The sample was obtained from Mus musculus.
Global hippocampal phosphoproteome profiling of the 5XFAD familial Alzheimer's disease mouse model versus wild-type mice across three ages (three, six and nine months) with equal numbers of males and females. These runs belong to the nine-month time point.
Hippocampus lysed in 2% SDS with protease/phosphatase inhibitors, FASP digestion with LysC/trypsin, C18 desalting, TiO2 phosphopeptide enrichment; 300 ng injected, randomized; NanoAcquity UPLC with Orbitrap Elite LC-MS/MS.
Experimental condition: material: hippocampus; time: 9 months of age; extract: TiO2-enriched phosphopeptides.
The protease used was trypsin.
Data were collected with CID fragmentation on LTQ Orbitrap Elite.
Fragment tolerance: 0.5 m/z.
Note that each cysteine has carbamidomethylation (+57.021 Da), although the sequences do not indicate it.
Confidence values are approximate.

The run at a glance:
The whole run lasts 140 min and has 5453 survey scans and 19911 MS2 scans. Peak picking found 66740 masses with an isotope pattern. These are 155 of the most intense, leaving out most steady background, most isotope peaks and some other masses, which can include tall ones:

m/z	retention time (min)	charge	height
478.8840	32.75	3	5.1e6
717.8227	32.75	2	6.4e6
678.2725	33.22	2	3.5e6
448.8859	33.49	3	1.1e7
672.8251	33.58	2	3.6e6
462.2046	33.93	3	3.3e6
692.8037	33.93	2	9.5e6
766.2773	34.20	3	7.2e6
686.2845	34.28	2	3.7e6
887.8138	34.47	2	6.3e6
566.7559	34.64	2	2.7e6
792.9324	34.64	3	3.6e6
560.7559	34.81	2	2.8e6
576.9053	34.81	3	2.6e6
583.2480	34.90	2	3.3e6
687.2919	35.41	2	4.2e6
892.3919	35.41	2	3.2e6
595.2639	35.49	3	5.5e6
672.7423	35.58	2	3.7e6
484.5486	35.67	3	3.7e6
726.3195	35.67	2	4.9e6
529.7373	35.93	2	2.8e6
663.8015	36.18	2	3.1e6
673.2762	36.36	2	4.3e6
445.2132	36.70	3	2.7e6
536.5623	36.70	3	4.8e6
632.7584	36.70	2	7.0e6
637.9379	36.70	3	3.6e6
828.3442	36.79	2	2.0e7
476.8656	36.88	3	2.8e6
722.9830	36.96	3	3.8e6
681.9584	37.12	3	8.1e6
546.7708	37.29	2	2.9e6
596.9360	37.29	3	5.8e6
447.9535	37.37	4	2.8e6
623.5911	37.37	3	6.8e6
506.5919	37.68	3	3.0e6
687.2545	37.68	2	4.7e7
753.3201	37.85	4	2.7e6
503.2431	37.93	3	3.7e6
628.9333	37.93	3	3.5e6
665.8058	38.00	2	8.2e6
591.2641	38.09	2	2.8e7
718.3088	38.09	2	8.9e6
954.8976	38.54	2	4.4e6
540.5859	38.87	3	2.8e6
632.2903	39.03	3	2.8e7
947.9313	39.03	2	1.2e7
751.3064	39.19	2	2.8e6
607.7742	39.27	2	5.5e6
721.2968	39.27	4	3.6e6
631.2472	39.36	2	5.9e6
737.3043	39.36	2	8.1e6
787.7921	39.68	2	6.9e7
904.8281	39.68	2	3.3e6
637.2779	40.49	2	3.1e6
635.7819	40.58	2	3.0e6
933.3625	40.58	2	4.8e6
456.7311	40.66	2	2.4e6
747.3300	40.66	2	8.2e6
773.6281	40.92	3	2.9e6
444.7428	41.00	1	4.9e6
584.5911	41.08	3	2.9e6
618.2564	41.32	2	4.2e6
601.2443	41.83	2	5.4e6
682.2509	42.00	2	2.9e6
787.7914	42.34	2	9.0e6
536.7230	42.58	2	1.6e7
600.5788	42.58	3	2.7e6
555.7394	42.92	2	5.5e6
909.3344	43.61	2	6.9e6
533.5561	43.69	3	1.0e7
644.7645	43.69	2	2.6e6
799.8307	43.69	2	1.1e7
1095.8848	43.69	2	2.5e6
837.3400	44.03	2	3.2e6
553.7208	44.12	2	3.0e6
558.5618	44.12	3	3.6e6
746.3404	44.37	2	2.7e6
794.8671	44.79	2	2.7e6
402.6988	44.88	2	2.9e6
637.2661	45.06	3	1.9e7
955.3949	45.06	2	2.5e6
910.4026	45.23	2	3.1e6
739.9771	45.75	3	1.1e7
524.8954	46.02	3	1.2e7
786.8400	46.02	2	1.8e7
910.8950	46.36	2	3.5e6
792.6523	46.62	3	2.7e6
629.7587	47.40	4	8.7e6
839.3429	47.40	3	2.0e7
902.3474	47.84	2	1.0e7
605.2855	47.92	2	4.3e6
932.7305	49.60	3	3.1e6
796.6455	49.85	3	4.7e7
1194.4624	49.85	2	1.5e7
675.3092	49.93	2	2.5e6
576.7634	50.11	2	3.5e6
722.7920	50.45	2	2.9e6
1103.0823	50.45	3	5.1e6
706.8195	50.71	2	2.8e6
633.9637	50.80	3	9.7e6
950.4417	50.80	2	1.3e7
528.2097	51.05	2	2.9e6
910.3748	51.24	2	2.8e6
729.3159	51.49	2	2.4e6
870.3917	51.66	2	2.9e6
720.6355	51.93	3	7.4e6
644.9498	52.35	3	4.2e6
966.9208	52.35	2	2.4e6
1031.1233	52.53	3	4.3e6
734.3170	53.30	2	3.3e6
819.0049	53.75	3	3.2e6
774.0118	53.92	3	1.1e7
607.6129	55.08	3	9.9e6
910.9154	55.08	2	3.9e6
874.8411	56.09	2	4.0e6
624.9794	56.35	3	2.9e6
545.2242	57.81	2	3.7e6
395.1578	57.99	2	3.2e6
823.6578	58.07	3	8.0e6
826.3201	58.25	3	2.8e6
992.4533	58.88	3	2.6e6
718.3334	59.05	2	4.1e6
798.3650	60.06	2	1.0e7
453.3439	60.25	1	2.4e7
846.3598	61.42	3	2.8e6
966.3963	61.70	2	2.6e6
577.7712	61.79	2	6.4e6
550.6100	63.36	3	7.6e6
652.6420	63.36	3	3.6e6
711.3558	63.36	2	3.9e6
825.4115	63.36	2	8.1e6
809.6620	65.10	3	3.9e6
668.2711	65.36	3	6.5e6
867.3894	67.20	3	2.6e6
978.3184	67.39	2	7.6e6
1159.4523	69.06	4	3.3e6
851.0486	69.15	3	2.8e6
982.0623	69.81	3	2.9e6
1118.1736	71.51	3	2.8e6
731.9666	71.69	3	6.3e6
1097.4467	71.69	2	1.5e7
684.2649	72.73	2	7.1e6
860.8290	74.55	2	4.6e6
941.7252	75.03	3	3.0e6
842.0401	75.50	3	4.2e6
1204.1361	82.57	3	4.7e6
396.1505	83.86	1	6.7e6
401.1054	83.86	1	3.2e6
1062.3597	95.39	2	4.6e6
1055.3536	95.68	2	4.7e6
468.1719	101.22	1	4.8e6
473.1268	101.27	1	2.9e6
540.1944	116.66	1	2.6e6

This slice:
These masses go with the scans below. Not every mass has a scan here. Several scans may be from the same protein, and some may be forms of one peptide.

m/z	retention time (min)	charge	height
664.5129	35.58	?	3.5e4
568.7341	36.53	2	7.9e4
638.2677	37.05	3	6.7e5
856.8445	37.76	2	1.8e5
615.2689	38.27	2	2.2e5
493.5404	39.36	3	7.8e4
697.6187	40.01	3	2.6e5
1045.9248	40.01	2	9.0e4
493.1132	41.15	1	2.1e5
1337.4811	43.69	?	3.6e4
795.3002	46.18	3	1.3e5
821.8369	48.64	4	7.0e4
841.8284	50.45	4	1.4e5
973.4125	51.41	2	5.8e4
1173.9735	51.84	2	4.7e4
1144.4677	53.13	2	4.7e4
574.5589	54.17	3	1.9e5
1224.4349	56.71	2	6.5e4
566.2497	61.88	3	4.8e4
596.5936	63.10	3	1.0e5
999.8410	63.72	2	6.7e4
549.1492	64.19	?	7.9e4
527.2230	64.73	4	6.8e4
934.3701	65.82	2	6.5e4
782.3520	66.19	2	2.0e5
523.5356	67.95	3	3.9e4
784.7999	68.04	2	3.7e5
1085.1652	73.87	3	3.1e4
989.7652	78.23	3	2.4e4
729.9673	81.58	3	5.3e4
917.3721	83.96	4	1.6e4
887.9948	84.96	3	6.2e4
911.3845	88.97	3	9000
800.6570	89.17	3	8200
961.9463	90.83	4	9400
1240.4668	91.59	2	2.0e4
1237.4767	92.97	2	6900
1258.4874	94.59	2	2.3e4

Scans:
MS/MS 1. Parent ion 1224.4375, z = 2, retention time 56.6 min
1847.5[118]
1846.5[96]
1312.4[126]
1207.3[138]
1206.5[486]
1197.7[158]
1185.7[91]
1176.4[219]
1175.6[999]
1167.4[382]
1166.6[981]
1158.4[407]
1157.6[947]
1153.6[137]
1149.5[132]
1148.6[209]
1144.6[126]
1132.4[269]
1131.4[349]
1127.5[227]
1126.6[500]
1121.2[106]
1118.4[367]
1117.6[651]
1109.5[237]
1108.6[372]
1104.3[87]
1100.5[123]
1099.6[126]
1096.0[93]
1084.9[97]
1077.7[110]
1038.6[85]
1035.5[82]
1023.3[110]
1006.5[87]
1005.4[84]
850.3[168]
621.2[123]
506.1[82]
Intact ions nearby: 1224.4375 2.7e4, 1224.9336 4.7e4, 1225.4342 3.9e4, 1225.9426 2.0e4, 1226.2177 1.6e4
Call: none found

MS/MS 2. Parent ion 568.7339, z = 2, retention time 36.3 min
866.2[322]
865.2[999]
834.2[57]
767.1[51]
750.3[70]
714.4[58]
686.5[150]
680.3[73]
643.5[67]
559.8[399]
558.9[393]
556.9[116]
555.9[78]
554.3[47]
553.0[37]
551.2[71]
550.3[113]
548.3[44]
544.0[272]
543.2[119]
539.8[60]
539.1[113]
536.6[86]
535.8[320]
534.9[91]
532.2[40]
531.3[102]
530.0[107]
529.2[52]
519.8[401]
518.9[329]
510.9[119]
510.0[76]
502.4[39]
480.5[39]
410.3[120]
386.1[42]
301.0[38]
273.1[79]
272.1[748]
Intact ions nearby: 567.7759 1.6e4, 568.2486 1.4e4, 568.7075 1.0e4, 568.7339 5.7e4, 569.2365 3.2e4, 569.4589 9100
Call: SPS[Phospho]PTAEDPR
Certainty: tentative, 45%
Could also be: S[Phospho]PSPTAEDPR (doubtful, 30%); another sequence or form (doubtful, 25%)
Too few site-determining ions to place the modification firmly.
Source protein: Metastasis-associated protein MTA3 (Mta3, Q924K8), if the peptide is right
Assigned peaks for the first candidate:
y_2+	272.1
b_5+	550.3
b_7+	750.3
b_8+	865.2
parent-H3PO4++	519.8
parent-H2O++	559.8
b_8+ M+1	866.2

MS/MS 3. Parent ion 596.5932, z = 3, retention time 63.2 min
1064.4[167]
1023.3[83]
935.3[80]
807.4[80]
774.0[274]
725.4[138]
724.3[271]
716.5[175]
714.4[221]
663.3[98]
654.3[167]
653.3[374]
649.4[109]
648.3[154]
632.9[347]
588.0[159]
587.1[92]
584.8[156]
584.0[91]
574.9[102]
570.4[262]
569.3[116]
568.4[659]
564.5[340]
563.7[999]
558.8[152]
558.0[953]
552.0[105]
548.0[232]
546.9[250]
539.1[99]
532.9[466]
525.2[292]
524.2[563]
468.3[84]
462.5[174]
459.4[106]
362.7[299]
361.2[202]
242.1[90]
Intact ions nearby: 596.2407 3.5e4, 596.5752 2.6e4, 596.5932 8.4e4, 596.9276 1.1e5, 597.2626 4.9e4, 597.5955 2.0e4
Call: VAAPSSS[Phospho]PSAEAEYWR
Certainty: tentative, 50%
Could also be: VAAPSS[Phospho]SPSAEAEYWR (doubtful, 30%); VAAPS[Phospho]SSPSAEAEYWR (doubtful, 15%)
Too few site-determining ions to place the modification firmly.
Source protein: Brefeldin A-inhibited guanine nucleotide-exchange protein 3 (Arfgef3, Q3UGY8)
Assigned peaks for the first candidate:
y_2+	361.2
y_3+	524.2
y_4+	653.3
y_5+	724.3
y_5++	362.7
y_13++	774.0
b_3+	242.1
b_10+	935.3
b_10++	468.3
b_11+	1064.4
b_11++	532.9
b_12++	568.4
b_13++	632.9
b_14++	714.4
b_15++	807.4
y_12-H2O++	716.5
b_10-H2O++	459.4
b_13-H3PO4++	584.0
parent-H3PO4+++	563.7
y_4+ M+1	654.3

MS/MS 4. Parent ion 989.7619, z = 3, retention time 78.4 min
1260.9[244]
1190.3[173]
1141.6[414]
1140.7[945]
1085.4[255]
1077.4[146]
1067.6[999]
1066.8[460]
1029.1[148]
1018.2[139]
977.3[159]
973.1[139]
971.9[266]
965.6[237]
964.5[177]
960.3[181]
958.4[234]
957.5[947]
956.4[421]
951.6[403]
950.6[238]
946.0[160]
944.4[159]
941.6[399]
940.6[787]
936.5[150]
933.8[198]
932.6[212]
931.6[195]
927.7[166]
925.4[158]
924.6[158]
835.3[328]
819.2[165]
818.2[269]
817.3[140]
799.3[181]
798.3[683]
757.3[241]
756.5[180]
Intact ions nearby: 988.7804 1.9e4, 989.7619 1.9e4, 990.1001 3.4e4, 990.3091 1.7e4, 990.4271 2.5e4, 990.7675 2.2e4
Call: ENTDEVFPDEQLS[Phospho]DGENGIPVGVSPDK
Certainty: tentative, 55%
Could also be: another sequence or form (tentative, 45%)
Source protein: Tau-tubulin kinase 2 (Ttbk2, Q3UVR3), if the peptide is right
Assigned peaks:
y_8+	798.3
y_20++	1066.8
y_21++	1140.7
y_22++	1190.3
b_7+	835.3
b_18++	1029.1
b_7-H2O+	817.3
b_7-NH3+	818.2
b_17-H3PO4++	951.6
b_19++ or b_20-H3PO4++	1085.4
parent-H3PO4+++	957.5
y_8+ M+1	799.3
b_7-NH3+ M+1	819.2

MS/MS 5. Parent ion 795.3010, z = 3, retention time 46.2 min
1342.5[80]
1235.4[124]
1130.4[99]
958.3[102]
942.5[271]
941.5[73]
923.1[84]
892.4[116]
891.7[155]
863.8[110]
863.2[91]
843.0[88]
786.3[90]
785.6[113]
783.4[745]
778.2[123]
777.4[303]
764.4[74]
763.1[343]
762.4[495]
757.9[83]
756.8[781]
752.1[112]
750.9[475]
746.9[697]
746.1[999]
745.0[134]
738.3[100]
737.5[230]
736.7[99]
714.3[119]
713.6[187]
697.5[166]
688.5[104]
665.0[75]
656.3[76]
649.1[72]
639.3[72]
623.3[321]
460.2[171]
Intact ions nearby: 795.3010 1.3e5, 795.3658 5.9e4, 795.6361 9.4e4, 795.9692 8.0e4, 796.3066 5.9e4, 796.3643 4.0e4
Call: EENQTGPTTT[Phospho]PS[Phospho]DTQDLDM[Oxidation]K
Certainty: tentative, 50%
Could also be: EENQTGPTTT[Phospho]PSDT[Phospho]QDLDM[Oxidation]K (doubtful, 35%); another sequence or form (doubtful, 15%)
Too few site-determining ions to place the modification firmly.
Source protein: Paralemmin-1 (Palm, Q9Z0P4)
Assigned peaks for the first candidate:
y_10++	623.3
y_11++	713.6
y_12++	764.4
y_14++	863.2
y_15++	891.7
y_16++	942.5
b_9+	958.3
y_9-H2O+	1130.4
y_11-H3PO4++	665.0
y_15-H3PO4++	843.0
b_9-NH3+	941.5
b_13-H2O++	750.9
b_16-H2O++	923.1
parent-H3PO4+++	762.4

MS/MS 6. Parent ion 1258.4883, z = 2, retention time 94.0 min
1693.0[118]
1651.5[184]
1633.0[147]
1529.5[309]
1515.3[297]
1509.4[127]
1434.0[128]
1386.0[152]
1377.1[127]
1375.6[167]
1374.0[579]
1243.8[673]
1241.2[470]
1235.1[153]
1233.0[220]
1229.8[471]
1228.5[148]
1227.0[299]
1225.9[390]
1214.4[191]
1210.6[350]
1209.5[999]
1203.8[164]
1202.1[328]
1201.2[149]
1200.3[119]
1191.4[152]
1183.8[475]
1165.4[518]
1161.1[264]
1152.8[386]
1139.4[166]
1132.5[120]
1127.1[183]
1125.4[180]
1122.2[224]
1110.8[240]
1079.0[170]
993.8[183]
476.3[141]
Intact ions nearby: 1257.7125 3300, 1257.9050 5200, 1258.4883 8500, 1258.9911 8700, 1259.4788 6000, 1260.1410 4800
Call: [Acetyl]-ASGDDS[Phospho]PIFEDDES[Phospho]PLYSLEK
Certainty: tentative, 50%
Could also be: [Acetyl]-AS[Phospho]GDDSPIFEDDES[Phospho]PLYSLEK (doubtful, 10%); another sequence or form (tentative, 40%)
Too few site-determining ions to place the modification firmly.
Source protein: Fas apoptotic inhibitory molecule 1 (Faim, D3Z3C1), if the peptide is right
Assigned peaks for the first candidate:
y_4+	476.3
y_11+	1375.6
y_13+	1651.5
y_20++	1202.1
a_11+	1228.5
parent-H3PO4++	1209.5

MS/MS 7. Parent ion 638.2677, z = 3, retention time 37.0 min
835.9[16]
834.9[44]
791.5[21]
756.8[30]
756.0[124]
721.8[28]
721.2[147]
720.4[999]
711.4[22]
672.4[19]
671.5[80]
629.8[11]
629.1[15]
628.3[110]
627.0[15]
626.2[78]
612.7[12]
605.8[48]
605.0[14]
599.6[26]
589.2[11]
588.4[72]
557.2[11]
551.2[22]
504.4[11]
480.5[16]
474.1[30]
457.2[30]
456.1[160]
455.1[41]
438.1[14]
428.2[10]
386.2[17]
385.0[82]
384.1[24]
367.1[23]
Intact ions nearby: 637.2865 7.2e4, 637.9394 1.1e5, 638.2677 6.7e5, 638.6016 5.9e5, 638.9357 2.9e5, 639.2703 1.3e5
Call: EN[Deamidated]SAAPSPGRPQS[Phospho]AS[Phospho]PAK
Certainty: tentative, 45%
Could also be: ENSAAPS[Phospho]PGRPQSAS[Phospho]PAK with an M+1 precursor (doubtful, 10%); another sequence or form (tentative, 45%)
Source protein: Paralemmin-1 (Palm, Q9Z0P4), if the peptide is right
Assigned peaks for the first candidate:
y_11++	628.3
y_14++	756.0
b_5+	474.1
y_5-H3PO4+	455.1
y_13-H3PO4++	671.5
y_13-H2O++	711.4
b_4-H2O+	385.0
b_5-H2O+	456.1
b_12-H2O++	588.4
y_13++ or y_6+	720.4
b_4-H2O+ M+1	386.2

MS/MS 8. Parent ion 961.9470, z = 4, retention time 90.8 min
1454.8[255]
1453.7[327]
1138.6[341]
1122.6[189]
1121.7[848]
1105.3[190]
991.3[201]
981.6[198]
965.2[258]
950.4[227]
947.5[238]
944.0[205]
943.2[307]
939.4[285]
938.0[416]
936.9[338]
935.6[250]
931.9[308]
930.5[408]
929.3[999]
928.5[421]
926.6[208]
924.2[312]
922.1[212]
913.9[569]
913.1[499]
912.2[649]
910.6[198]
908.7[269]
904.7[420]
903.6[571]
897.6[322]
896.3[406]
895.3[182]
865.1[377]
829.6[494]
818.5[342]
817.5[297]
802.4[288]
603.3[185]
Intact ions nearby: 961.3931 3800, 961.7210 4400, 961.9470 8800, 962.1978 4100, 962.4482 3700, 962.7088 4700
Call: LAS[Phospho]PSGSTSS[Phospho]GLEVVAPEVTSAPVSGPGILDDSATICR
Certainty: doubtful, 10%
Could also be: LAS[Phospho]PSGS[Phospho]TSSGLEVVAPEVTSAPVSGPGILDDSATICR (doubtful, 10%); LAS[Phospho]PS[Phospho]GSTSSGLEVVAPEVTSAPVSGPGILDDSATICR (doubtful, 10%); LAS[Phospho]PSGSTS[Phospho]SGLEVVAPEVTSAPVSGPGILDDSATICR (doubtful, 10%); another sequence or form (tentative, 60%)
Too few site-determining ions to place the modification firmly.
Source protein: Transcription intermediary factor 1-beta (Trim28, Q62318), if the peptide is right
Assigned peaks for the first candidate:
y_16++	829.6
y_17++	865.1
y_18++	908.7
y_22++	1121.7
b_19++	965.2
y_5-NH3+ or b_12++	603.3
b_16++ or b_17-H3PO4++	802.4

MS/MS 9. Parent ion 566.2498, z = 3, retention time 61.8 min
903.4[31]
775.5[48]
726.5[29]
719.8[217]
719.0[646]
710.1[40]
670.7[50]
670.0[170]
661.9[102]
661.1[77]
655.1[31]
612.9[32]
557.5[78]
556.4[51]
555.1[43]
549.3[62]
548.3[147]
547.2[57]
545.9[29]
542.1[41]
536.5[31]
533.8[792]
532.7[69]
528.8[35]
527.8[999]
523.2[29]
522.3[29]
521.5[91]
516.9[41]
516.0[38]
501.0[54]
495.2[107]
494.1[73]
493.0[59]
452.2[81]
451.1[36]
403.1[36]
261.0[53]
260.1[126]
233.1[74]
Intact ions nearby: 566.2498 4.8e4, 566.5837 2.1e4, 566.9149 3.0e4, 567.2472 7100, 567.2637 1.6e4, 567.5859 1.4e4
Call: FLNRSS[Phospho]QES[Phospho]LDIK
Certainty: tentative, 50%
Could also be: FLNRS[Phospho]SQES[Phospho]LDIK (tentative, 45%)
Too few site-determining ions to place the modification firmly.
Source protein: Ribosomal protein S6 kinase delta-1 (Rps6kc1, Q8BLK9)
Assigned peaks for the first candidate:
y_2+	260.1
y_11++	719.0
y_12++	775.5
b_8++	521.5
y_5-H3PO4+	557.5
y_12-H3PO4++	726.5
b_9-H3PO4++	556.4
y_10++ or b_10++	661.9
y_11-H3PO4++ or b_11-H3PO4++	670.0
parent-H3PO4+++	533.8

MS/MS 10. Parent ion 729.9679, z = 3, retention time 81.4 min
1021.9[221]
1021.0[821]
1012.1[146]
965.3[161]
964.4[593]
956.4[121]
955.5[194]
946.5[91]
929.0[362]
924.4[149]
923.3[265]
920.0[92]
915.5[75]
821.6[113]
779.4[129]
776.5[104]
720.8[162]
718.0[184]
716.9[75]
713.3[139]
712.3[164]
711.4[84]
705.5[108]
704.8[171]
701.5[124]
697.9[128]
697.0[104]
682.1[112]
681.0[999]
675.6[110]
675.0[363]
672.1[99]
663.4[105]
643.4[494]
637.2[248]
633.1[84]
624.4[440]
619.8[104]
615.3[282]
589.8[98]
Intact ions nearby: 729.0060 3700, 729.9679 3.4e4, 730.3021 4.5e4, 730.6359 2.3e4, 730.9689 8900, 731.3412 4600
Call: EAAGGNDS[Phospho]SGATS[Phospho]PINPAVALE
Certainty: doubtful, 20%
Could also be: EAAGGNDSS[Phospho]GATS[Phospho]PINPAVALE (doubtful, 15%); EAAGGNDSSGAT[Phospho]S[Phospho]PINPAVALE (doubtful, 5%); EAAGGNDS[Phospho]SGAT[Phospho]SPINPAVALE (doubtful, 5%); another sequence or form (tentative, 55%)
Too few site-determining ions to place the modification firmly.
Source protein: Neural cell adhesion molecule L1 (L1cam, P11627), if the peptide is right
Assigned peaks for the first candidate:
y_9+	923.3
b_7+	615.3
b_19++	929.0
b_20++	964.4
b_21++	1021.0
b_13-H2O++	624.4
b_20-H3PO4++	915.5
b_13++ or b_14-H3PO4++	633.1
y_9+ M+1	924.4

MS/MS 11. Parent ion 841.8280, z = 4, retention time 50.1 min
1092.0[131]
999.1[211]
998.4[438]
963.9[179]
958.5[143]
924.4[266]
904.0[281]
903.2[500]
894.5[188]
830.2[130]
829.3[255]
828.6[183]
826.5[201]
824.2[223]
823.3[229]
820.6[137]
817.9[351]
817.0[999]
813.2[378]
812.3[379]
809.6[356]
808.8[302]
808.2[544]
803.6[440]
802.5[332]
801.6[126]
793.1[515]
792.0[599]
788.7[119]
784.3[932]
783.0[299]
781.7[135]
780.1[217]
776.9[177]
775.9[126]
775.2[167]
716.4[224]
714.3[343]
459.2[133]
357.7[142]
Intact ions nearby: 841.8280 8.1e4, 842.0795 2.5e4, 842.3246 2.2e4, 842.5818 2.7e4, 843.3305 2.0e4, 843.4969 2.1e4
Call: ELVGDTGSQEGDNEQPS[Phospho]GS[Phospho]ETEEDPSASPQK
Certainty: doubtful, 20%
Could also be: ELVGDTGSQEGDNEQPSGS[Phospho]ET[Phospho]EEDPSASPQK (doubtful, 20%); ELVGDTGSQEGDNEQPS[Phospho]GSET[Phospho]EEDPSASPQK (doubtful, 10%); another sequence or form (tentative, 50%)
Too few site-determining ions to place the modification firmly.
Source protein: Small integral membrane protein 13 (Smim13, E9Q942), if the peptide is right
Assigned peaks for the first candidate:
y_4+	459.2
y_7+	714.3
y_7++	357.7
y_8+	829.3
y_9+	958.5
y_16++	903.2
b_14++	716.4
b_15++	780.1
y_16-H2O++	894.5
y_8+ M+1	830.2

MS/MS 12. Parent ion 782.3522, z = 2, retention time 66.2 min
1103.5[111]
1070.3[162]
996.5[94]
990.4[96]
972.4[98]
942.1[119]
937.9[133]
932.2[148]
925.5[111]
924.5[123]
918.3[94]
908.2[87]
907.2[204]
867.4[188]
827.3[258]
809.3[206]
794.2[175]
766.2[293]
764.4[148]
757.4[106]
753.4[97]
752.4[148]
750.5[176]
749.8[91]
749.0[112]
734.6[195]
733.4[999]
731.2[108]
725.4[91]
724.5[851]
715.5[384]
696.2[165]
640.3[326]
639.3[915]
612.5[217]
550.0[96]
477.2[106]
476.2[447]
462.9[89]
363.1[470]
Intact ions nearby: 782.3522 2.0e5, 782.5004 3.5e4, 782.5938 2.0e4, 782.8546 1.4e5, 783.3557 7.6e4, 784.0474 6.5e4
Call: ELGS[Phospho]TEDIYITSR
Certainty: leaning, 75%
Could also be: ELGST[Phospho]EDIYITSR (doubtful, 20%)
Too few site-determining ions to place the modification firmly.
Source protein: Disheveled-associated activator of morphogenesis 2 (Daam2, Q80U19)
Assigned peaks for the first candidate:
y_3+	363.1
y_4+	476.2
y_5+	639.3
y_6+	752.4
y_7+	867.4
y_8+	996.5
y_11-H3PO4++	612.5
b_7-H2O+	794.2
b_8-H3PO4+	827.3
b_9-H3PO4+	990.4
b_9-H2O+	1070.3
b_10-H3PO4+	1103.5
parent-H3PO4++	733.4
y_4+ M+1	477.2
y_5+ M+1	640.3

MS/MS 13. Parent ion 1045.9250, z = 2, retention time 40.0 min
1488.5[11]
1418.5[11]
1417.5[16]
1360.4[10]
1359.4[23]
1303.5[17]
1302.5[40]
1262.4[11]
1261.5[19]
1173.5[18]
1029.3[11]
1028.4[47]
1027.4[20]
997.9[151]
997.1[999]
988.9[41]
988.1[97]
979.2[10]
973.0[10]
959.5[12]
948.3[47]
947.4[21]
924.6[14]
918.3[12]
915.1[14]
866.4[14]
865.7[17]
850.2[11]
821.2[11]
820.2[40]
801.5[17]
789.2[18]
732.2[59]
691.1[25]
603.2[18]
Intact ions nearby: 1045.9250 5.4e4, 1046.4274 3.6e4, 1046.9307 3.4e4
Call: YVES[Phospho]DDEKPTDENVNEK
Certainty: confident, 98%
Could also be: n/a
Source protein: Transcriptional regulator ATRX (Atrx, Q61687)
Assigned peaks:
y_5+	603.2
y_6+	732.2
y_11+	1302.5
b_11+	1359.4
y_9-H2O+	1027.4
b_6-H3PO4+	691.1
b_7-H3PO4+	820.2
b_11-H3PO4+	1261.5
parent-H3PO4++	997.1
b_7-H3PO4+ M+1	821.2
b_11-H3PO4+ M+1	1262.4
y_11+ M+1	1303.5
b_11+ M+1	1360.4

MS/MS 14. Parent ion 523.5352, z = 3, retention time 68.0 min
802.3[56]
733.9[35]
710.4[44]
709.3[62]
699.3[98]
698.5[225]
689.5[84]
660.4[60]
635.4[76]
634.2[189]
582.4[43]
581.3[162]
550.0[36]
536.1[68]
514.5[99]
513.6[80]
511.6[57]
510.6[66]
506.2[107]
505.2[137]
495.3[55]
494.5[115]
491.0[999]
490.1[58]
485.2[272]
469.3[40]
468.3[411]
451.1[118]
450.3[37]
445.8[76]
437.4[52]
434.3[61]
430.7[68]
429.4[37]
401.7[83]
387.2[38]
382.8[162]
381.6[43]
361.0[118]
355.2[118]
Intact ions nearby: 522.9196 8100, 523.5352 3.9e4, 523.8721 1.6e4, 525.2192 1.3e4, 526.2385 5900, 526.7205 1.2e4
Call: S[Phospho]MDGYPEQFCVR
Certainty: confident, 98%
Could also be: n/a
Source protein: Leucine-rich repeat-containing protein 7 (Lrrc7, Q80TE7)
Assigned peaks:
y_3+	434.3
y_4+	581.3
y_5+	709.3
y_5++	355.2
y_7++	468.3
y_8++	550.0
b_5+	634.2
b_7++	430.7
b_5-H3PO4+	536.1
b_7-H3PO4++	381.6
b_8-H3PO4++	445.8
parent-H3PO4+++	491.0
y_4+ M+1	582.4
b_5+ M+1	635.4

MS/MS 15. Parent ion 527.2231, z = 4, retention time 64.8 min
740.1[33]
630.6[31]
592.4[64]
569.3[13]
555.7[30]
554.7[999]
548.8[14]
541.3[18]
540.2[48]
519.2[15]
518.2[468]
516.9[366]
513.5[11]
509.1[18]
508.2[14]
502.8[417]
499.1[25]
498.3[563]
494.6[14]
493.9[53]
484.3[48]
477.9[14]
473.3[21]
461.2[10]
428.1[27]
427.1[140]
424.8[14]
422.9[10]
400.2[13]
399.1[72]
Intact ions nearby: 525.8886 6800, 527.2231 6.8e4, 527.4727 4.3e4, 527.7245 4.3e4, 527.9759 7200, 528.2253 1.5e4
Call: unassigned

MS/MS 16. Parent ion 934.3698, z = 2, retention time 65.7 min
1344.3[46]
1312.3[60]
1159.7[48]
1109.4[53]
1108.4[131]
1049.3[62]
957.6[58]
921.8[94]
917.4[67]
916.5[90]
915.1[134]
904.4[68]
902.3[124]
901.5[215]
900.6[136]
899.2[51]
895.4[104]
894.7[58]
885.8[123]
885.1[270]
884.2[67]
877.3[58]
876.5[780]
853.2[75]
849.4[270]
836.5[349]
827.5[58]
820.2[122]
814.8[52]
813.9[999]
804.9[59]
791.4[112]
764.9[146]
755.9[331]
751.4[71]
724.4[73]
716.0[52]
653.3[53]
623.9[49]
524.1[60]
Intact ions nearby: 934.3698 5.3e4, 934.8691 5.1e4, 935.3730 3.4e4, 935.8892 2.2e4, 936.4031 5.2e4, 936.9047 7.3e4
Call: VAAPSS[Phospho]S[Phospho]PSAEAEYWR
Certainty: tentative, 45%
Could also be: VAAPS[Phospho]SS[Phospho]PSAEAEYWR (doubtful, 35%); VAAPS[Phospho]S[Phospho]SPSAEAEYWR (doubtful, 10%)
Too few site-determining ions to place the modification firmly.
Source protein: Brefeldin A-inhibited guanine nucleotide-exchange protein 3 (Arfgef3, Q3UGY8)
Assigned peaks for the first candidate:
y_3+	524.1
y_4+	653.3
y_5+	724.4
y_6+	853.2
y_9+	1108.4
y_13++	813.9
y_14++	849.4
y_13-H3PO4++	764.9
parent-H3PO4++	885.8
y_9+ M+1	1109.4

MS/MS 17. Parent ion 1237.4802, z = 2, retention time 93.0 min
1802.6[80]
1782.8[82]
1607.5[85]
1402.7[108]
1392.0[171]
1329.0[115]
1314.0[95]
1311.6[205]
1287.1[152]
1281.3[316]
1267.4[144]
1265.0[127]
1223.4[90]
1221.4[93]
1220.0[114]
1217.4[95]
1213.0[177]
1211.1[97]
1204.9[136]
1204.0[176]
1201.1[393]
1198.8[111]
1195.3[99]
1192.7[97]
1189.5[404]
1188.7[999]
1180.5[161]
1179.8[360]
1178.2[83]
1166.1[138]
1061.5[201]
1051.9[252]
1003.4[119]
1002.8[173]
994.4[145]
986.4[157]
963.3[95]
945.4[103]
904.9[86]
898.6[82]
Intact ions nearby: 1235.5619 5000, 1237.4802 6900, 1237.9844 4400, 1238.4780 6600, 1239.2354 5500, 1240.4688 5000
Call: ASGDDS[Phospho]PIFEDDES[Phospho]PLYSLEK
Certainty: tentative, 40%
Could also be: AS[Phospho]GDDSPIFEDDES[Phospho]PLYSLEK (doubtful, 10%); another sequence or form (tentative, 50%)
Too few site-determining ions to place the modification firmly.
Source protein: Fas apoptotic inhibitory molecule 1 (Faim, D3Z3C1), if the peptide is right
Assigned peaks for the first candidate:
b_14-H2O+	1607.5
parent-H3PO4++	1188.7

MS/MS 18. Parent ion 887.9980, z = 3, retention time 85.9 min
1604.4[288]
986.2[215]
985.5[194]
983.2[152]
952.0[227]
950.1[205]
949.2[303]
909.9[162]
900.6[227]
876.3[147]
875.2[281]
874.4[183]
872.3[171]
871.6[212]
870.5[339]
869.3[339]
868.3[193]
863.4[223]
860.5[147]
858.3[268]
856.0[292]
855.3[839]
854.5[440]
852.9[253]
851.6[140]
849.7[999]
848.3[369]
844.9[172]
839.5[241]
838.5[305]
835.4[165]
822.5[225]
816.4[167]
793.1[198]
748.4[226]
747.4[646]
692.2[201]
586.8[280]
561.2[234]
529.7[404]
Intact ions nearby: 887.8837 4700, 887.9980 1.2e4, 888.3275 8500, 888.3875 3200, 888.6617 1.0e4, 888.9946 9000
Call: GDEDFQS[Phospho]DSDS[Phospho]FNPTLWEEQR
Certainty: doubtful, 35%
Could also be: GDEDFQS[Phospho]DS[Phospho]DSFNPTLWEEQR (doubtful, 30%); GDEDFQSDS[Phospho]DS[Phospho]FNPTLWEEQR (doubtful, 25%)
Too few site-determining ions to place the modification firmly.
Source protein: Leucine-rich repeat-containing protein 7 (Lrrc7, Q80TE7)
Assigned peaks for the first candidate:
y_4+	561.2
y_5+	747.4
y_6+	860.5
y_8++	529.7
y_9++	586.8
y_13++	844.9
y_15++	986.2
b_6+	692.2
b_13+	1604.4
b_14++	851.6
b_15-H3PO4++	852.9
parent-H3PO4+++	855.3
y_5+ M+1	748.4

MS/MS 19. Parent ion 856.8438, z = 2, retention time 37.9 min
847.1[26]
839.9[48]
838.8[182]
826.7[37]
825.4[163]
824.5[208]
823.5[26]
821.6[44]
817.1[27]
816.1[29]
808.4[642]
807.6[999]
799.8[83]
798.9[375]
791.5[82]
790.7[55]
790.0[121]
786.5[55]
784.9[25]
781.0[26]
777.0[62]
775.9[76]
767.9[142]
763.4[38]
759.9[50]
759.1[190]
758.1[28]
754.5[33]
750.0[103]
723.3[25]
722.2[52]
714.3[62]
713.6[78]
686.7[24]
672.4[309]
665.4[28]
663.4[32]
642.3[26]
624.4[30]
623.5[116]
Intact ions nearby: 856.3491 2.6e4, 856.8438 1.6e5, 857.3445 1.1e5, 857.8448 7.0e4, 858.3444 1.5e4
Call: TST[Phospho]PVRS[Phospho]PGGSTMM[Oxidation]K
Certainty: tentative, 55%
Could also be: TS[Phospho]TPVRS[Phospho]PGGSTMM[Oxidation]K (doubtful, 15%); T[Phospho]STPVRS[Phospho]PGGSTMM[Oxidation]K (doubtful, 10%); another sequence or form (doubtful, 20%)
Too few site-determining ions to place the modification firmly.
Source protein: Paralemmin-1 (Palm, Q9Z0P4), if the peptide is right
Assigned peaks for the first candidate:
y_8+	824.5
y_12++	672.4
b_7-H3PO4+	791.5
parent-H3PO4++	807.6

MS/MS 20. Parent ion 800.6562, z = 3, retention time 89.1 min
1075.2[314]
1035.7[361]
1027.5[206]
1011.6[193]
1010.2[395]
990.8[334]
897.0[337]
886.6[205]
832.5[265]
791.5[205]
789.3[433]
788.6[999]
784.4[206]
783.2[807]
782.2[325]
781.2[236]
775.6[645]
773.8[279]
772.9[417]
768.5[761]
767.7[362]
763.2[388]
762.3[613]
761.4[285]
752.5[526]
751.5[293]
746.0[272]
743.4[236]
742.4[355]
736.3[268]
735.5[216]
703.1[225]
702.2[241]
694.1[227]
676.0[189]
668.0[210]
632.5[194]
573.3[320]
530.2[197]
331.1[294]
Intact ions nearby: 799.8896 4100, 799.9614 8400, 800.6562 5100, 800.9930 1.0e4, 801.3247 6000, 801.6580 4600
Call: SFFTDGSLDS[Phospho]WGTSEDADAPSK
Certainty: doubtful, 25%
Could also be: SFFTDGS[Phospho]LDSWGTSEDADAPSK (doubtful, 20%); S[Phospho]FFTDGSLDSWGTSEDADAPSK (doubtful, 15%); SFFTDGSLDSWGTS[Phospho]EDADAPSK (doubtful, 10%); another sequence or form (doubtful, 30%)
Too few site-determining ions to place the modification firmly.
Source protein: Rho GTPase-activating protein 23 (Arhgap23, Q69ZH9), if the peptide is right
Assigned peaks for the first candidate:
y_3+	331.1
y_8+	832.5
y_12++	632.5
y_19++	1010.2
b_7+	742.4
b_19++	1035.7
y_15-H3PO4++	781.2
b_14-H3PO4++	736.3

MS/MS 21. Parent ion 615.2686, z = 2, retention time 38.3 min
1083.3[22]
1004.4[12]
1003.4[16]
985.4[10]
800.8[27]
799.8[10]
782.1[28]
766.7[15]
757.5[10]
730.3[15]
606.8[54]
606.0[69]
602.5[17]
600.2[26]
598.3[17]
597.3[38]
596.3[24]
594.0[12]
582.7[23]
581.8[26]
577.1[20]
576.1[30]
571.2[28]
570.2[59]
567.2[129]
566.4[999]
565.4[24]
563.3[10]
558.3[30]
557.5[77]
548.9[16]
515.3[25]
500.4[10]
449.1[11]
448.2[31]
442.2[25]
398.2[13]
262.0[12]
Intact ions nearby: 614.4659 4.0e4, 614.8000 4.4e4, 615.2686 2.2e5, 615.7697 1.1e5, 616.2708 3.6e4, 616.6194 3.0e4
Call: KEELS[Phospho]DSVDK
Certainty: confident, 98%
Could also be: n/a
Source protein: Transcriptional regulator ATRX (Atrx, Q61687)
Assigned peaks:
y_4+	448.2
b_6+	782.1
y_9-H3PO4+	1003.4
b_9-H3PO4+	985.4
parent-H3PO4++	566.4
y_4+ M+1	449.1
y_9-H3PO4+ M+1	1004.4

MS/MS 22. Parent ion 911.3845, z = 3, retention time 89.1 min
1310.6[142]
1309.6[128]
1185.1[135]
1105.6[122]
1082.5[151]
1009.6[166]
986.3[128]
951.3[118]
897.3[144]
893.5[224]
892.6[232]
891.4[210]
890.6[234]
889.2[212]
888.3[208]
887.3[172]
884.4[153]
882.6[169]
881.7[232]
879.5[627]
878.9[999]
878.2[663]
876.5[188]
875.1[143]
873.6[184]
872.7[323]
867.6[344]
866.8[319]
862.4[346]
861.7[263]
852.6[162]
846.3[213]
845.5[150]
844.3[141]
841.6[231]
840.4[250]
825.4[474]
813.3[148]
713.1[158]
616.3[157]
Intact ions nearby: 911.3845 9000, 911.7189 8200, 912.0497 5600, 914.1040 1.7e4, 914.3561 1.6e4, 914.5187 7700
Call: TTGS[Phospho]PSDEEPEVLQVLEGS[Phospho]PQDEK with an M+1 precursor
Certainty: doubtful, 35%
Could also be: T[Phospho]TGSPSDEEPEVLQVLEGS[Phospho]PQDEK with an M+1 precursor (doubtful, 10%); TTGSPS[Phospho]DEEPEVLQVLEGS[Phospho]PQDEK with an M+1 precursor (doubtful, 5%); another sequence or form (tentative, 50%)
Too few site-determining ions to place the modification firmly.
Source protein: Tau-tubulin kinase 2 (Ttbk2, Q3UVR3), if the peptide is right
Assigned peaks for the first candidate:
y_5+	616.3
y_7+	840.4
y_9+	1082.5
b_15++	825.4
y_8-H2O+	951.3
b_19-H3PO4++	1009.6
y_11+ or b_12+	1309.6
parent-H3PO4+++	878.9

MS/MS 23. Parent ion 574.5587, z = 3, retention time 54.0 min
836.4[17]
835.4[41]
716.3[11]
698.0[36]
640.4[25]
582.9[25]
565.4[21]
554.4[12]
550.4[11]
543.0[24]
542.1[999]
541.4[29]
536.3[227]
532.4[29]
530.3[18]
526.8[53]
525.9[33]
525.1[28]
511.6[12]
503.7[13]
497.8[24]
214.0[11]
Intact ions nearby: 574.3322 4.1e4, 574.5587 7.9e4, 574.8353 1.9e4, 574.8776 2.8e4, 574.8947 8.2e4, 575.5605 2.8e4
Call: S[Phospho]CDDGLNTFRDEGR
Certainty: fairly confident, 90%
Could also be: n/a
Source protein: Rho GTPase-activating protein 23 (Arhgap23, Q69ZH9)
Assigned peaks:
y_8++	497.8
y_10++	582.9
y_11++	640.4
y_12++	698.0
b_9-H2O++	536.3
parent-H3PO4+++	542.1

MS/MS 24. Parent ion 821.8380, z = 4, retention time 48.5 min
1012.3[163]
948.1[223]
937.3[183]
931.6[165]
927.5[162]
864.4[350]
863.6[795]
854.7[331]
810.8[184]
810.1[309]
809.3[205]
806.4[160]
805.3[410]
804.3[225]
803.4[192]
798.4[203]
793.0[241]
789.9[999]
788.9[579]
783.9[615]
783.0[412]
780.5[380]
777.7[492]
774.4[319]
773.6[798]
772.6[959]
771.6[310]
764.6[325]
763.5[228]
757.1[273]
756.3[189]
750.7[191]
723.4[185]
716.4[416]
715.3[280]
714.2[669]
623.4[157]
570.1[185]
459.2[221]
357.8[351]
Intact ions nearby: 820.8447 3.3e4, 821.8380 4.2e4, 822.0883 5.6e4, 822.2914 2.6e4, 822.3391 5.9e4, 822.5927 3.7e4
Call: ELVGDTGSQEGDNEQPSGS[Phospho]ETEEDPSASPQK
Certainty: doubtful, 25%
Could also be: ELVGDTGSQEGDNEQPSGSET[Phospho]EEDPSASPQK (doubtful, 15%); ELVGDTGSQEGDNEQPS[Phospho]GSETEEDPSASPQK (doubtful, 10%); another sequence or form (tentative, 50%)
Too few site-determining ions to place the modification firmly.
Source protein: Small integral membrane protein 13 (Smim13, E9Q942), if the peptide is right
Assigned peaks for the first candidate:
y_4+	459.2
y_7+	714.2
y_7++	357.8
y_16++	863.6
y_17++	927.5
b_15++	780.5
y_7+ M+1	715.3

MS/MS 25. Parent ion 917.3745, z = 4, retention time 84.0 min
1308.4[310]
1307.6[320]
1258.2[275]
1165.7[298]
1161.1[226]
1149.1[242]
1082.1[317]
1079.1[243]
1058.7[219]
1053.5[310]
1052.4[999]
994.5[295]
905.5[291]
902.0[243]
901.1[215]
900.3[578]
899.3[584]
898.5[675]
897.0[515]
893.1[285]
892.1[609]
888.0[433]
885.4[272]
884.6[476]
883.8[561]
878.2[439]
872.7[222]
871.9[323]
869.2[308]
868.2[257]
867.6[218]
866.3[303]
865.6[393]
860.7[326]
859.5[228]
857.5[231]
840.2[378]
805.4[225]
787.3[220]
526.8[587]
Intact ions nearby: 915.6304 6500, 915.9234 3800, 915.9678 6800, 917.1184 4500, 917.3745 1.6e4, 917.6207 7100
Call: TDPACLETGQDS[Phospho]EDDSGEPEDWVPDPVDADPVK with an M+1 precursor
Certainty: doubtful, 25%
Could also be: TDPACLETGQDSEDDS[Phospho]GEPEDWVPDPVDADPVK with an M+1 precursor (doubtful, 15%); TDPACLET[Phospho]GQDSEDDSGEPEDWVPDPVDADPVK with an M+1 precursor (doubtful, 15%); another sequence or form (tentative, 45%)
Too few site-determining ions to place the modification firmly.
Source protein: Anaphase-promoting complex subunit 2 (Anapc2, Q8BZQ7), if the peptide is right
Assigned peaks for the first candidate:
y_8+	840.2
y_10+	1052.4
y_10++	526.8
b_7+	787.3
b_18++	994.5
b_23++	1307.6
b_20-H3PO4++	1058.7
b_23-H3PO4++ or b_22++	1258.2
y_10+ M+1	1053.5

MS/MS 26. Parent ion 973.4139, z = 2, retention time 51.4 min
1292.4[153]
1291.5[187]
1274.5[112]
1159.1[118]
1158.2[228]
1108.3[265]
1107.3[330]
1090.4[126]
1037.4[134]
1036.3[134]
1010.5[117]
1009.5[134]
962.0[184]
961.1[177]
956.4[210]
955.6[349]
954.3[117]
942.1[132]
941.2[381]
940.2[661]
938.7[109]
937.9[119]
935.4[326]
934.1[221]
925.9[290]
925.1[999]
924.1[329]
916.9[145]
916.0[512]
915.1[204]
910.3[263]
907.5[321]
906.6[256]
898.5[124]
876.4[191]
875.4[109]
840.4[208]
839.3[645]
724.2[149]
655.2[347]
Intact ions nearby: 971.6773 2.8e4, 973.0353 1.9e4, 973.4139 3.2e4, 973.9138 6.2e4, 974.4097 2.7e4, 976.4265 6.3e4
Call: LGGS[Phospho]PTNGNSAAPSPPESEP
Certainty: tentative, 40%
Could also be: LGGSPTNGNS[Phospho]AAPSPPESEP (doubtful, 10%); LGGSPT[Phospho]NGNSAAPSPPESEP (doubtful, 5%); another sequence or form (tentative, 45%)
Too few site-determining ions to place the modification firmly.
Source protein: Diphosphoinositol polyphosphate phosphohydrolase 3-alpha (Nudt10, P0C027), if the peptide is right
Assigned peaks for the first candidate:
y_6+	655.2
y_8+	839.3
y_9+	910.3
b_11+	1036.3
b_12+	1107.3
b_14+	1291.5
b_12-H3PO4+	1009.5
b_12-NH3+	1090.4
b_14-NH3+	1274.5
parent-H3PO4++	924.1
y_8+ M+1	840.4
b_12+ M+1	1108.3
b_14+ M+1	1292.4

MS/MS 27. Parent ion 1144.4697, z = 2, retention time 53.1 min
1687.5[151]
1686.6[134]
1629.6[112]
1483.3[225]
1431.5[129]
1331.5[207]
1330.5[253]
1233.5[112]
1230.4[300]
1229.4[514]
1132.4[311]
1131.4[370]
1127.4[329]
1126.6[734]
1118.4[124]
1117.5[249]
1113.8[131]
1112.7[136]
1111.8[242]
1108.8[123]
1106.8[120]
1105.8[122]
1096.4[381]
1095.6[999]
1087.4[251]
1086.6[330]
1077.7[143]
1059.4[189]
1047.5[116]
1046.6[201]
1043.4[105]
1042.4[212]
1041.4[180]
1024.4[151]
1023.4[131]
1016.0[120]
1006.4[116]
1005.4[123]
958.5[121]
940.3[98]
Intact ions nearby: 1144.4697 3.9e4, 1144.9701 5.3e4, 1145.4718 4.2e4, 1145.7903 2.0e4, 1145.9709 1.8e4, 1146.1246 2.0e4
Call: EENQTGPTTTPS[Phospho]DTQDLDMK
Certainty: tentative, 50%
Could also be: EENQTGPTTTPSDT[Phospho]QDLDMK (tentative, 40%)
Too few site-determining ions to place the modification firmly.
Source protein: Paralemmin-1 (Palm, Q9Z0P4)
Assigned peaks for the first candidate:
y_9+	1132.4
y_10+	1229.4
y_11+	1330.5
y_12+	1431.5
y_14+	1629.6
y_15+	1686.6
b_10+	1059.4
y_10-H3PO4+	1131.4
b_9-H2O+	940.3
b_10-H2O+	1041.4
b_10-NH3+	1042.4
b_9+ or y_17++	958.5
parent-H3PO4++	1095.6
b_10-NH3+ M+1	1043.4
y_10+ M+1	1230.4
y_11+ M+1	1331.5
y_15+ M+1	1687.5

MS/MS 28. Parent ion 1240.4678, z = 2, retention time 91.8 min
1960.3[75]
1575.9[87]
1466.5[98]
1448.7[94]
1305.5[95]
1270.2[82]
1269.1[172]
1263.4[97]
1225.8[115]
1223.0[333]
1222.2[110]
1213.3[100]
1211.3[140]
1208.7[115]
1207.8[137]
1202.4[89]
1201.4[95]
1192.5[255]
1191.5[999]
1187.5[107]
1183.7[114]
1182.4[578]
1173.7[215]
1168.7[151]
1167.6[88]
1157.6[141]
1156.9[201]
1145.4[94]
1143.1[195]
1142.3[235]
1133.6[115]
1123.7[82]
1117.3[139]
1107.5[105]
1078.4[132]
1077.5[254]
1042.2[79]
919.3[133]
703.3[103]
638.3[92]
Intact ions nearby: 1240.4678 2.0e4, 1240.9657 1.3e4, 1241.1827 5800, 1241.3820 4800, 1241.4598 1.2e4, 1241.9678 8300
Call: S[Phospho]FFTDGSLDS[Phospho]WGTSEDADAPSK
Certainty: doubtful, 15%
Could also be: S[Phospho]FFTDGS[Phospho]LDSWGTSEDADAPSK (doubtful, 10%); SFFTDGS[Phospho]LDS[Phospho]WGTSEDADAPSK (doubtful, 10%); S[Phospho]FFT[Phospho]DGSLDSWGTSEDADAPSK (doubtful, 5%); another sequence or form (tentative, 60%)
Too few site-determining ions to place the modification firmly.
Source protein: Rho GTPase-activating protein 23 (Arhgap23, Q69ZH9), if the peptide is right
Assigned peaks for the first candidate:
y_7+	703.3
y_9+	919.3
y_11+	1077.5
y_12+	1263.4
y_21++	1156.9
b_11-H3PO4+	1305.5
parent-H3PO4++	1191.5
y_11+ M+1	1078.4

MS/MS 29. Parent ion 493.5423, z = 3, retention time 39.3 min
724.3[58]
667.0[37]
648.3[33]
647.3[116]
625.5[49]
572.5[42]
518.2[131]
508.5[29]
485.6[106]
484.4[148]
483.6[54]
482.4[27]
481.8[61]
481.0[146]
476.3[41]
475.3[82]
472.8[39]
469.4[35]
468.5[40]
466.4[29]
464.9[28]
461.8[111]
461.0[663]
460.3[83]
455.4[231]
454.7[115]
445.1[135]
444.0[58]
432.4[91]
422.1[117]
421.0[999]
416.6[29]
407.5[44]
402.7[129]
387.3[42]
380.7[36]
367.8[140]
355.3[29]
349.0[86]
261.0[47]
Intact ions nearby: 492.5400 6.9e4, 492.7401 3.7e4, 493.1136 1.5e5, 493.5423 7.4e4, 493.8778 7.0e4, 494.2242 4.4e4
Call: IGHDS[Phospho]ELENQEK
Certainty: fairly confident, 90%
Could also be: n/a
Source protein: Cytoplasmic dynein 1 intermediate chain 1 (Dync1i1, O88485)
Assigned peaks:
y_4+	518.2
y_5+	647.3
y_6++	380.7
y_7++	445.1
b_8++	481.0
b_7-H3PO4++	367.8
b_8-H3PO4++	432.4
parent-H3PO4+++	461.0
y_5+ M+1	648.3

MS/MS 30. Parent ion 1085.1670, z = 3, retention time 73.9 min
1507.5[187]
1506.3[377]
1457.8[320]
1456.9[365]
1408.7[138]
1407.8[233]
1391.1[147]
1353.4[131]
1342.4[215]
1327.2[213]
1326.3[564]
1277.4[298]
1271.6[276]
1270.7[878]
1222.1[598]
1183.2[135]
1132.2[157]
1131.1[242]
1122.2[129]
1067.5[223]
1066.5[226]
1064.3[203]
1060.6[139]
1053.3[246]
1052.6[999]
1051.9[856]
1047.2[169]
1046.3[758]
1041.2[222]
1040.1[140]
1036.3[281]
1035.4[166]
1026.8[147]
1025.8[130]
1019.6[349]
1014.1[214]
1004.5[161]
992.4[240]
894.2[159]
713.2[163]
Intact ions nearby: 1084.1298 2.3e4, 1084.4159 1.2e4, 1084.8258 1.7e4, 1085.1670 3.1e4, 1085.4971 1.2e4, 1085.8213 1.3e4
Call: LQVMIQPSEDIVRPENGPEQPQAGS[Phospho]SAS[Phospho]K with an M+1 precursor
Certainty: doubtful, 30%
Could also be: LQVMIQPSEDIVRPENGPEQPQAGS[Phospho]S[Phospho]ASK with an M+1 precursor (doubtful, 25%); LQVMIQPSEDIVRPENGPEQPQAGSS[Phospho]AS[Phospho]K with an M+1 precursor (doubtful, 25%); another sequence or form (doubtful, 20%)
Too few site-determining ions to place the modification firmly.
Source protein: Sodium- and chloride-dependent GABA transporter 1 (Slc6a1, P31648), if the peptide is right
Assigned peaks for the first candidate:
y_9+	992.4
y_22++	1222.1
y_23++	1270.7
y_26++	1456.9
y_27++	1506.3
y_27+++	1004.5
b_6+	713.2
b_20++	1131.1
y_26-H3PO4++	1407.8
b_20-H2O++	1122.2
b_25-H3PO4++ or y_25-H3PO4++	1342.4
y_25++ or b_25++	1391.1
parent-H3PO4+++	1052.6

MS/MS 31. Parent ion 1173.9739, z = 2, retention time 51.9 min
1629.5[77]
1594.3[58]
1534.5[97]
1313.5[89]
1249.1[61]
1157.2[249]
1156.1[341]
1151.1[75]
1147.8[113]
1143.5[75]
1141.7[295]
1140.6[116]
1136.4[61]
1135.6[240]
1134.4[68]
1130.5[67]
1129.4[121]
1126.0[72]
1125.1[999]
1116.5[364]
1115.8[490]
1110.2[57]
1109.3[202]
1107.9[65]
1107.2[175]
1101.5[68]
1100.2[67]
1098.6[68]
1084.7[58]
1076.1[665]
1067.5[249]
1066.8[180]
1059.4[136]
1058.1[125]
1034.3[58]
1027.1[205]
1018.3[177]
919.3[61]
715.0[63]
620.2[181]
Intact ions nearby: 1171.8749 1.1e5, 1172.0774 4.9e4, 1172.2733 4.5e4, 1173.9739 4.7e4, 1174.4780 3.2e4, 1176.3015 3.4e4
Call: no reliable match

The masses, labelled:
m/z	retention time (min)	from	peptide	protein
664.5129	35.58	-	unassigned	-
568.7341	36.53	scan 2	SPS[Phospho]PTAEDPR (only a guess)	Mta3, if the peptide is right
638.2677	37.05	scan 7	EN[Deamidated]SAAPSPGRPQS[Phospho]AS[Phospho]PAK (only a guess)	Palm, if the peptide is right
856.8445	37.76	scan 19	TST[Phospho]PVRS[Phospho]PGGSTMM[Oxidation]K (uncertain)	Palm, if the peptide is right
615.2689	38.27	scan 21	KEELS[Phospho]DSVDK	Atrx
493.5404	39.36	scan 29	IGHDS[Phospho]ELENQEK	Dync1i1
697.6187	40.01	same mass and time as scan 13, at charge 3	YVES[Phospho]DDEKPTDENVNEK	Atrx
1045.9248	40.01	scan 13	YVES[Phospho]DDEKPTDENVNEK	Atrx
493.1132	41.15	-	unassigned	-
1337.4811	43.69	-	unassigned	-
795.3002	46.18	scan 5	EENQTGPTTT[Phospho]PS[Phospho]DTQDLDM[Oxidation]K (site uncertain)	Palm
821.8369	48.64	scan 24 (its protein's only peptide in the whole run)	ELVGDTGSQEGDNEQPSGS[Phospho]ETEEDPSASPQK (only a guess)	Smim13, if the peptide is right (rests on one peptide)
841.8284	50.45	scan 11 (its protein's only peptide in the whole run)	ELVGDTGSQEGDNEQPS[Phospho]GS[Phospho]ETEEDPSASPQK (only a guess)	Smim13, if the peptide is right (rests on one peptide)
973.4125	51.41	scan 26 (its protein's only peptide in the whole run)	LGGS[Phospho]PTNGNSAAPSPPESEP (only a guess)	Nudt10, if the peptide is right (rests on one peptide)
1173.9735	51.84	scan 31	unassigned	-
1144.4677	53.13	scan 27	EENQTGPTTTPS[Phospho]DTQDLDMK (site uncertain)	Palm
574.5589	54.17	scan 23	S[Phospho]CDDGLNTFRDEGR	Arhgap23
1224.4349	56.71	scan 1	unassigned	-
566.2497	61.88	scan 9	FLNRSS[Phospho]QES[Phospho]LDIK (site uncertain)	Rps6kc1
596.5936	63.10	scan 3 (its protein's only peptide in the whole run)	VAAPSSS[Phospho]PSAEAEYWR (site uncertain)	Arfgef3 (rests on one peptide)
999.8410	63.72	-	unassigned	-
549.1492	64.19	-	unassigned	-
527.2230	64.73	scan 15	unassigned	-
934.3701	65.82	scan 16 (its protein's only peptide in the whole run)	VAAPSS[Phospho]S[Phospho]PSAEAEYWR (site uncertain)	Arfgef3 (rests on one peptide)
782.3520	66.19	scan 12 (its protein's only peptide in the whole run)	ELGS[Phospho]TEDIYITSR (site uncertain)	Daam2 (rests on one peptide)
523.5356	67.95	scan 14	S[Phospho]MDGYPEQFCVR	Lrrc7
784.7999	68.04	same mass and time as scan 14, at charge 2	S[Phospho]MDGYPEQFCVR	Lrrc7
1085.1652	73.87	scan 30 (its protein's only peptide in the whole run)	LQVMIQPSEDIVRPENGPEQPQAGS[Phospho]SAS[Phospho]K with an M+1 precursor (only a guess)	Slc6a1, if the peptide is right (rests on one peptide)
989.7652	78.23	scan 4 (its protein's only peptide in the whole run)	ENTDEVFPDEQLS[Phospho]DGENGIPVGVSPDK (uncertain)	Ttbk2, if the peptide is right (rests on one peptide)
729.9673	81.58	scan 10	EAAGGNDS[Phospho]SGATS[Phospho]PINPAVALE (only a guess)	L1cam, if the peptide is right
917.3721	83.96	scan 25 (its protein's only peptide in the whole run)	TDPACLETGQDS[Phospho]EDDSGEPEDWVPDPVDADPVK with an M+1 precursor (only a guess)	Anapc2, if the peptide is right (rests on one peptide)
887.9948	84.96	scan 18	GDEDFQS[Phospho]DSDS[Phospho]FNPTLWEEQR (site uncertain)	Lrrc7
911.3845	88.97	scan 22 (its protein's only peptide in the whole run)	TTGS[Phospho]PSDEEPEVLQVLEGS[Phospho]PQDEK with an M+1 precursor (only a guess)	Ttbk2, if the peptide is right (rests on one peptide)
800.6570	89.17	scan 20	SFFTDGSLDS[Phospho]WGTSEDADAPSK (only a guess)	Arhgap23, if the peptide is right
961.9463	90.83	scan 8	LAS[Phospho]PSGSTSS[Phospho]GLEVVAPEVTSAPVSGPGILDDSATICR (only a guess)	Trim28, if the peptide is right
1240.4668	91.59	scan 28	S[Phospho]FFTDGSLDS[Phospho]WGTSEDADAPSK (only a guess)	Arhgap23, if the peptide is right
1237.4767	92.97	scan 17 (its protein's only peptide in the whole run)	ASGDDS[Phospho]PIFEDDES[Phospho]PLYSLEK (only a guess)	Faim, if the peptide is right (rests on one peptide)
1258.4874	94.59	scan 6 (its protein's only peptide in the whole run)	[Acetyl]-ASGDDS[Phospho]PIFEDDES[Phospho]PLYSLEK (only a guess)	Faim, if the peptide is right (rests on one peptide)

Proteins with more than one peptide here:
- Scans 13 and 21: 2 peptides of Transcriptional regulator ATRX (Atrx, Q61687). These scans cover residues 89-105 and 1037-1046 of its 2476 residues.
- Scans 14 and 18: 2 peptides of Leucine-rich repeat-containing protein 7 (Lrrc7, Q80TE7). These scans cover residues 433-453 and 1392-1403 of its 1490 residues.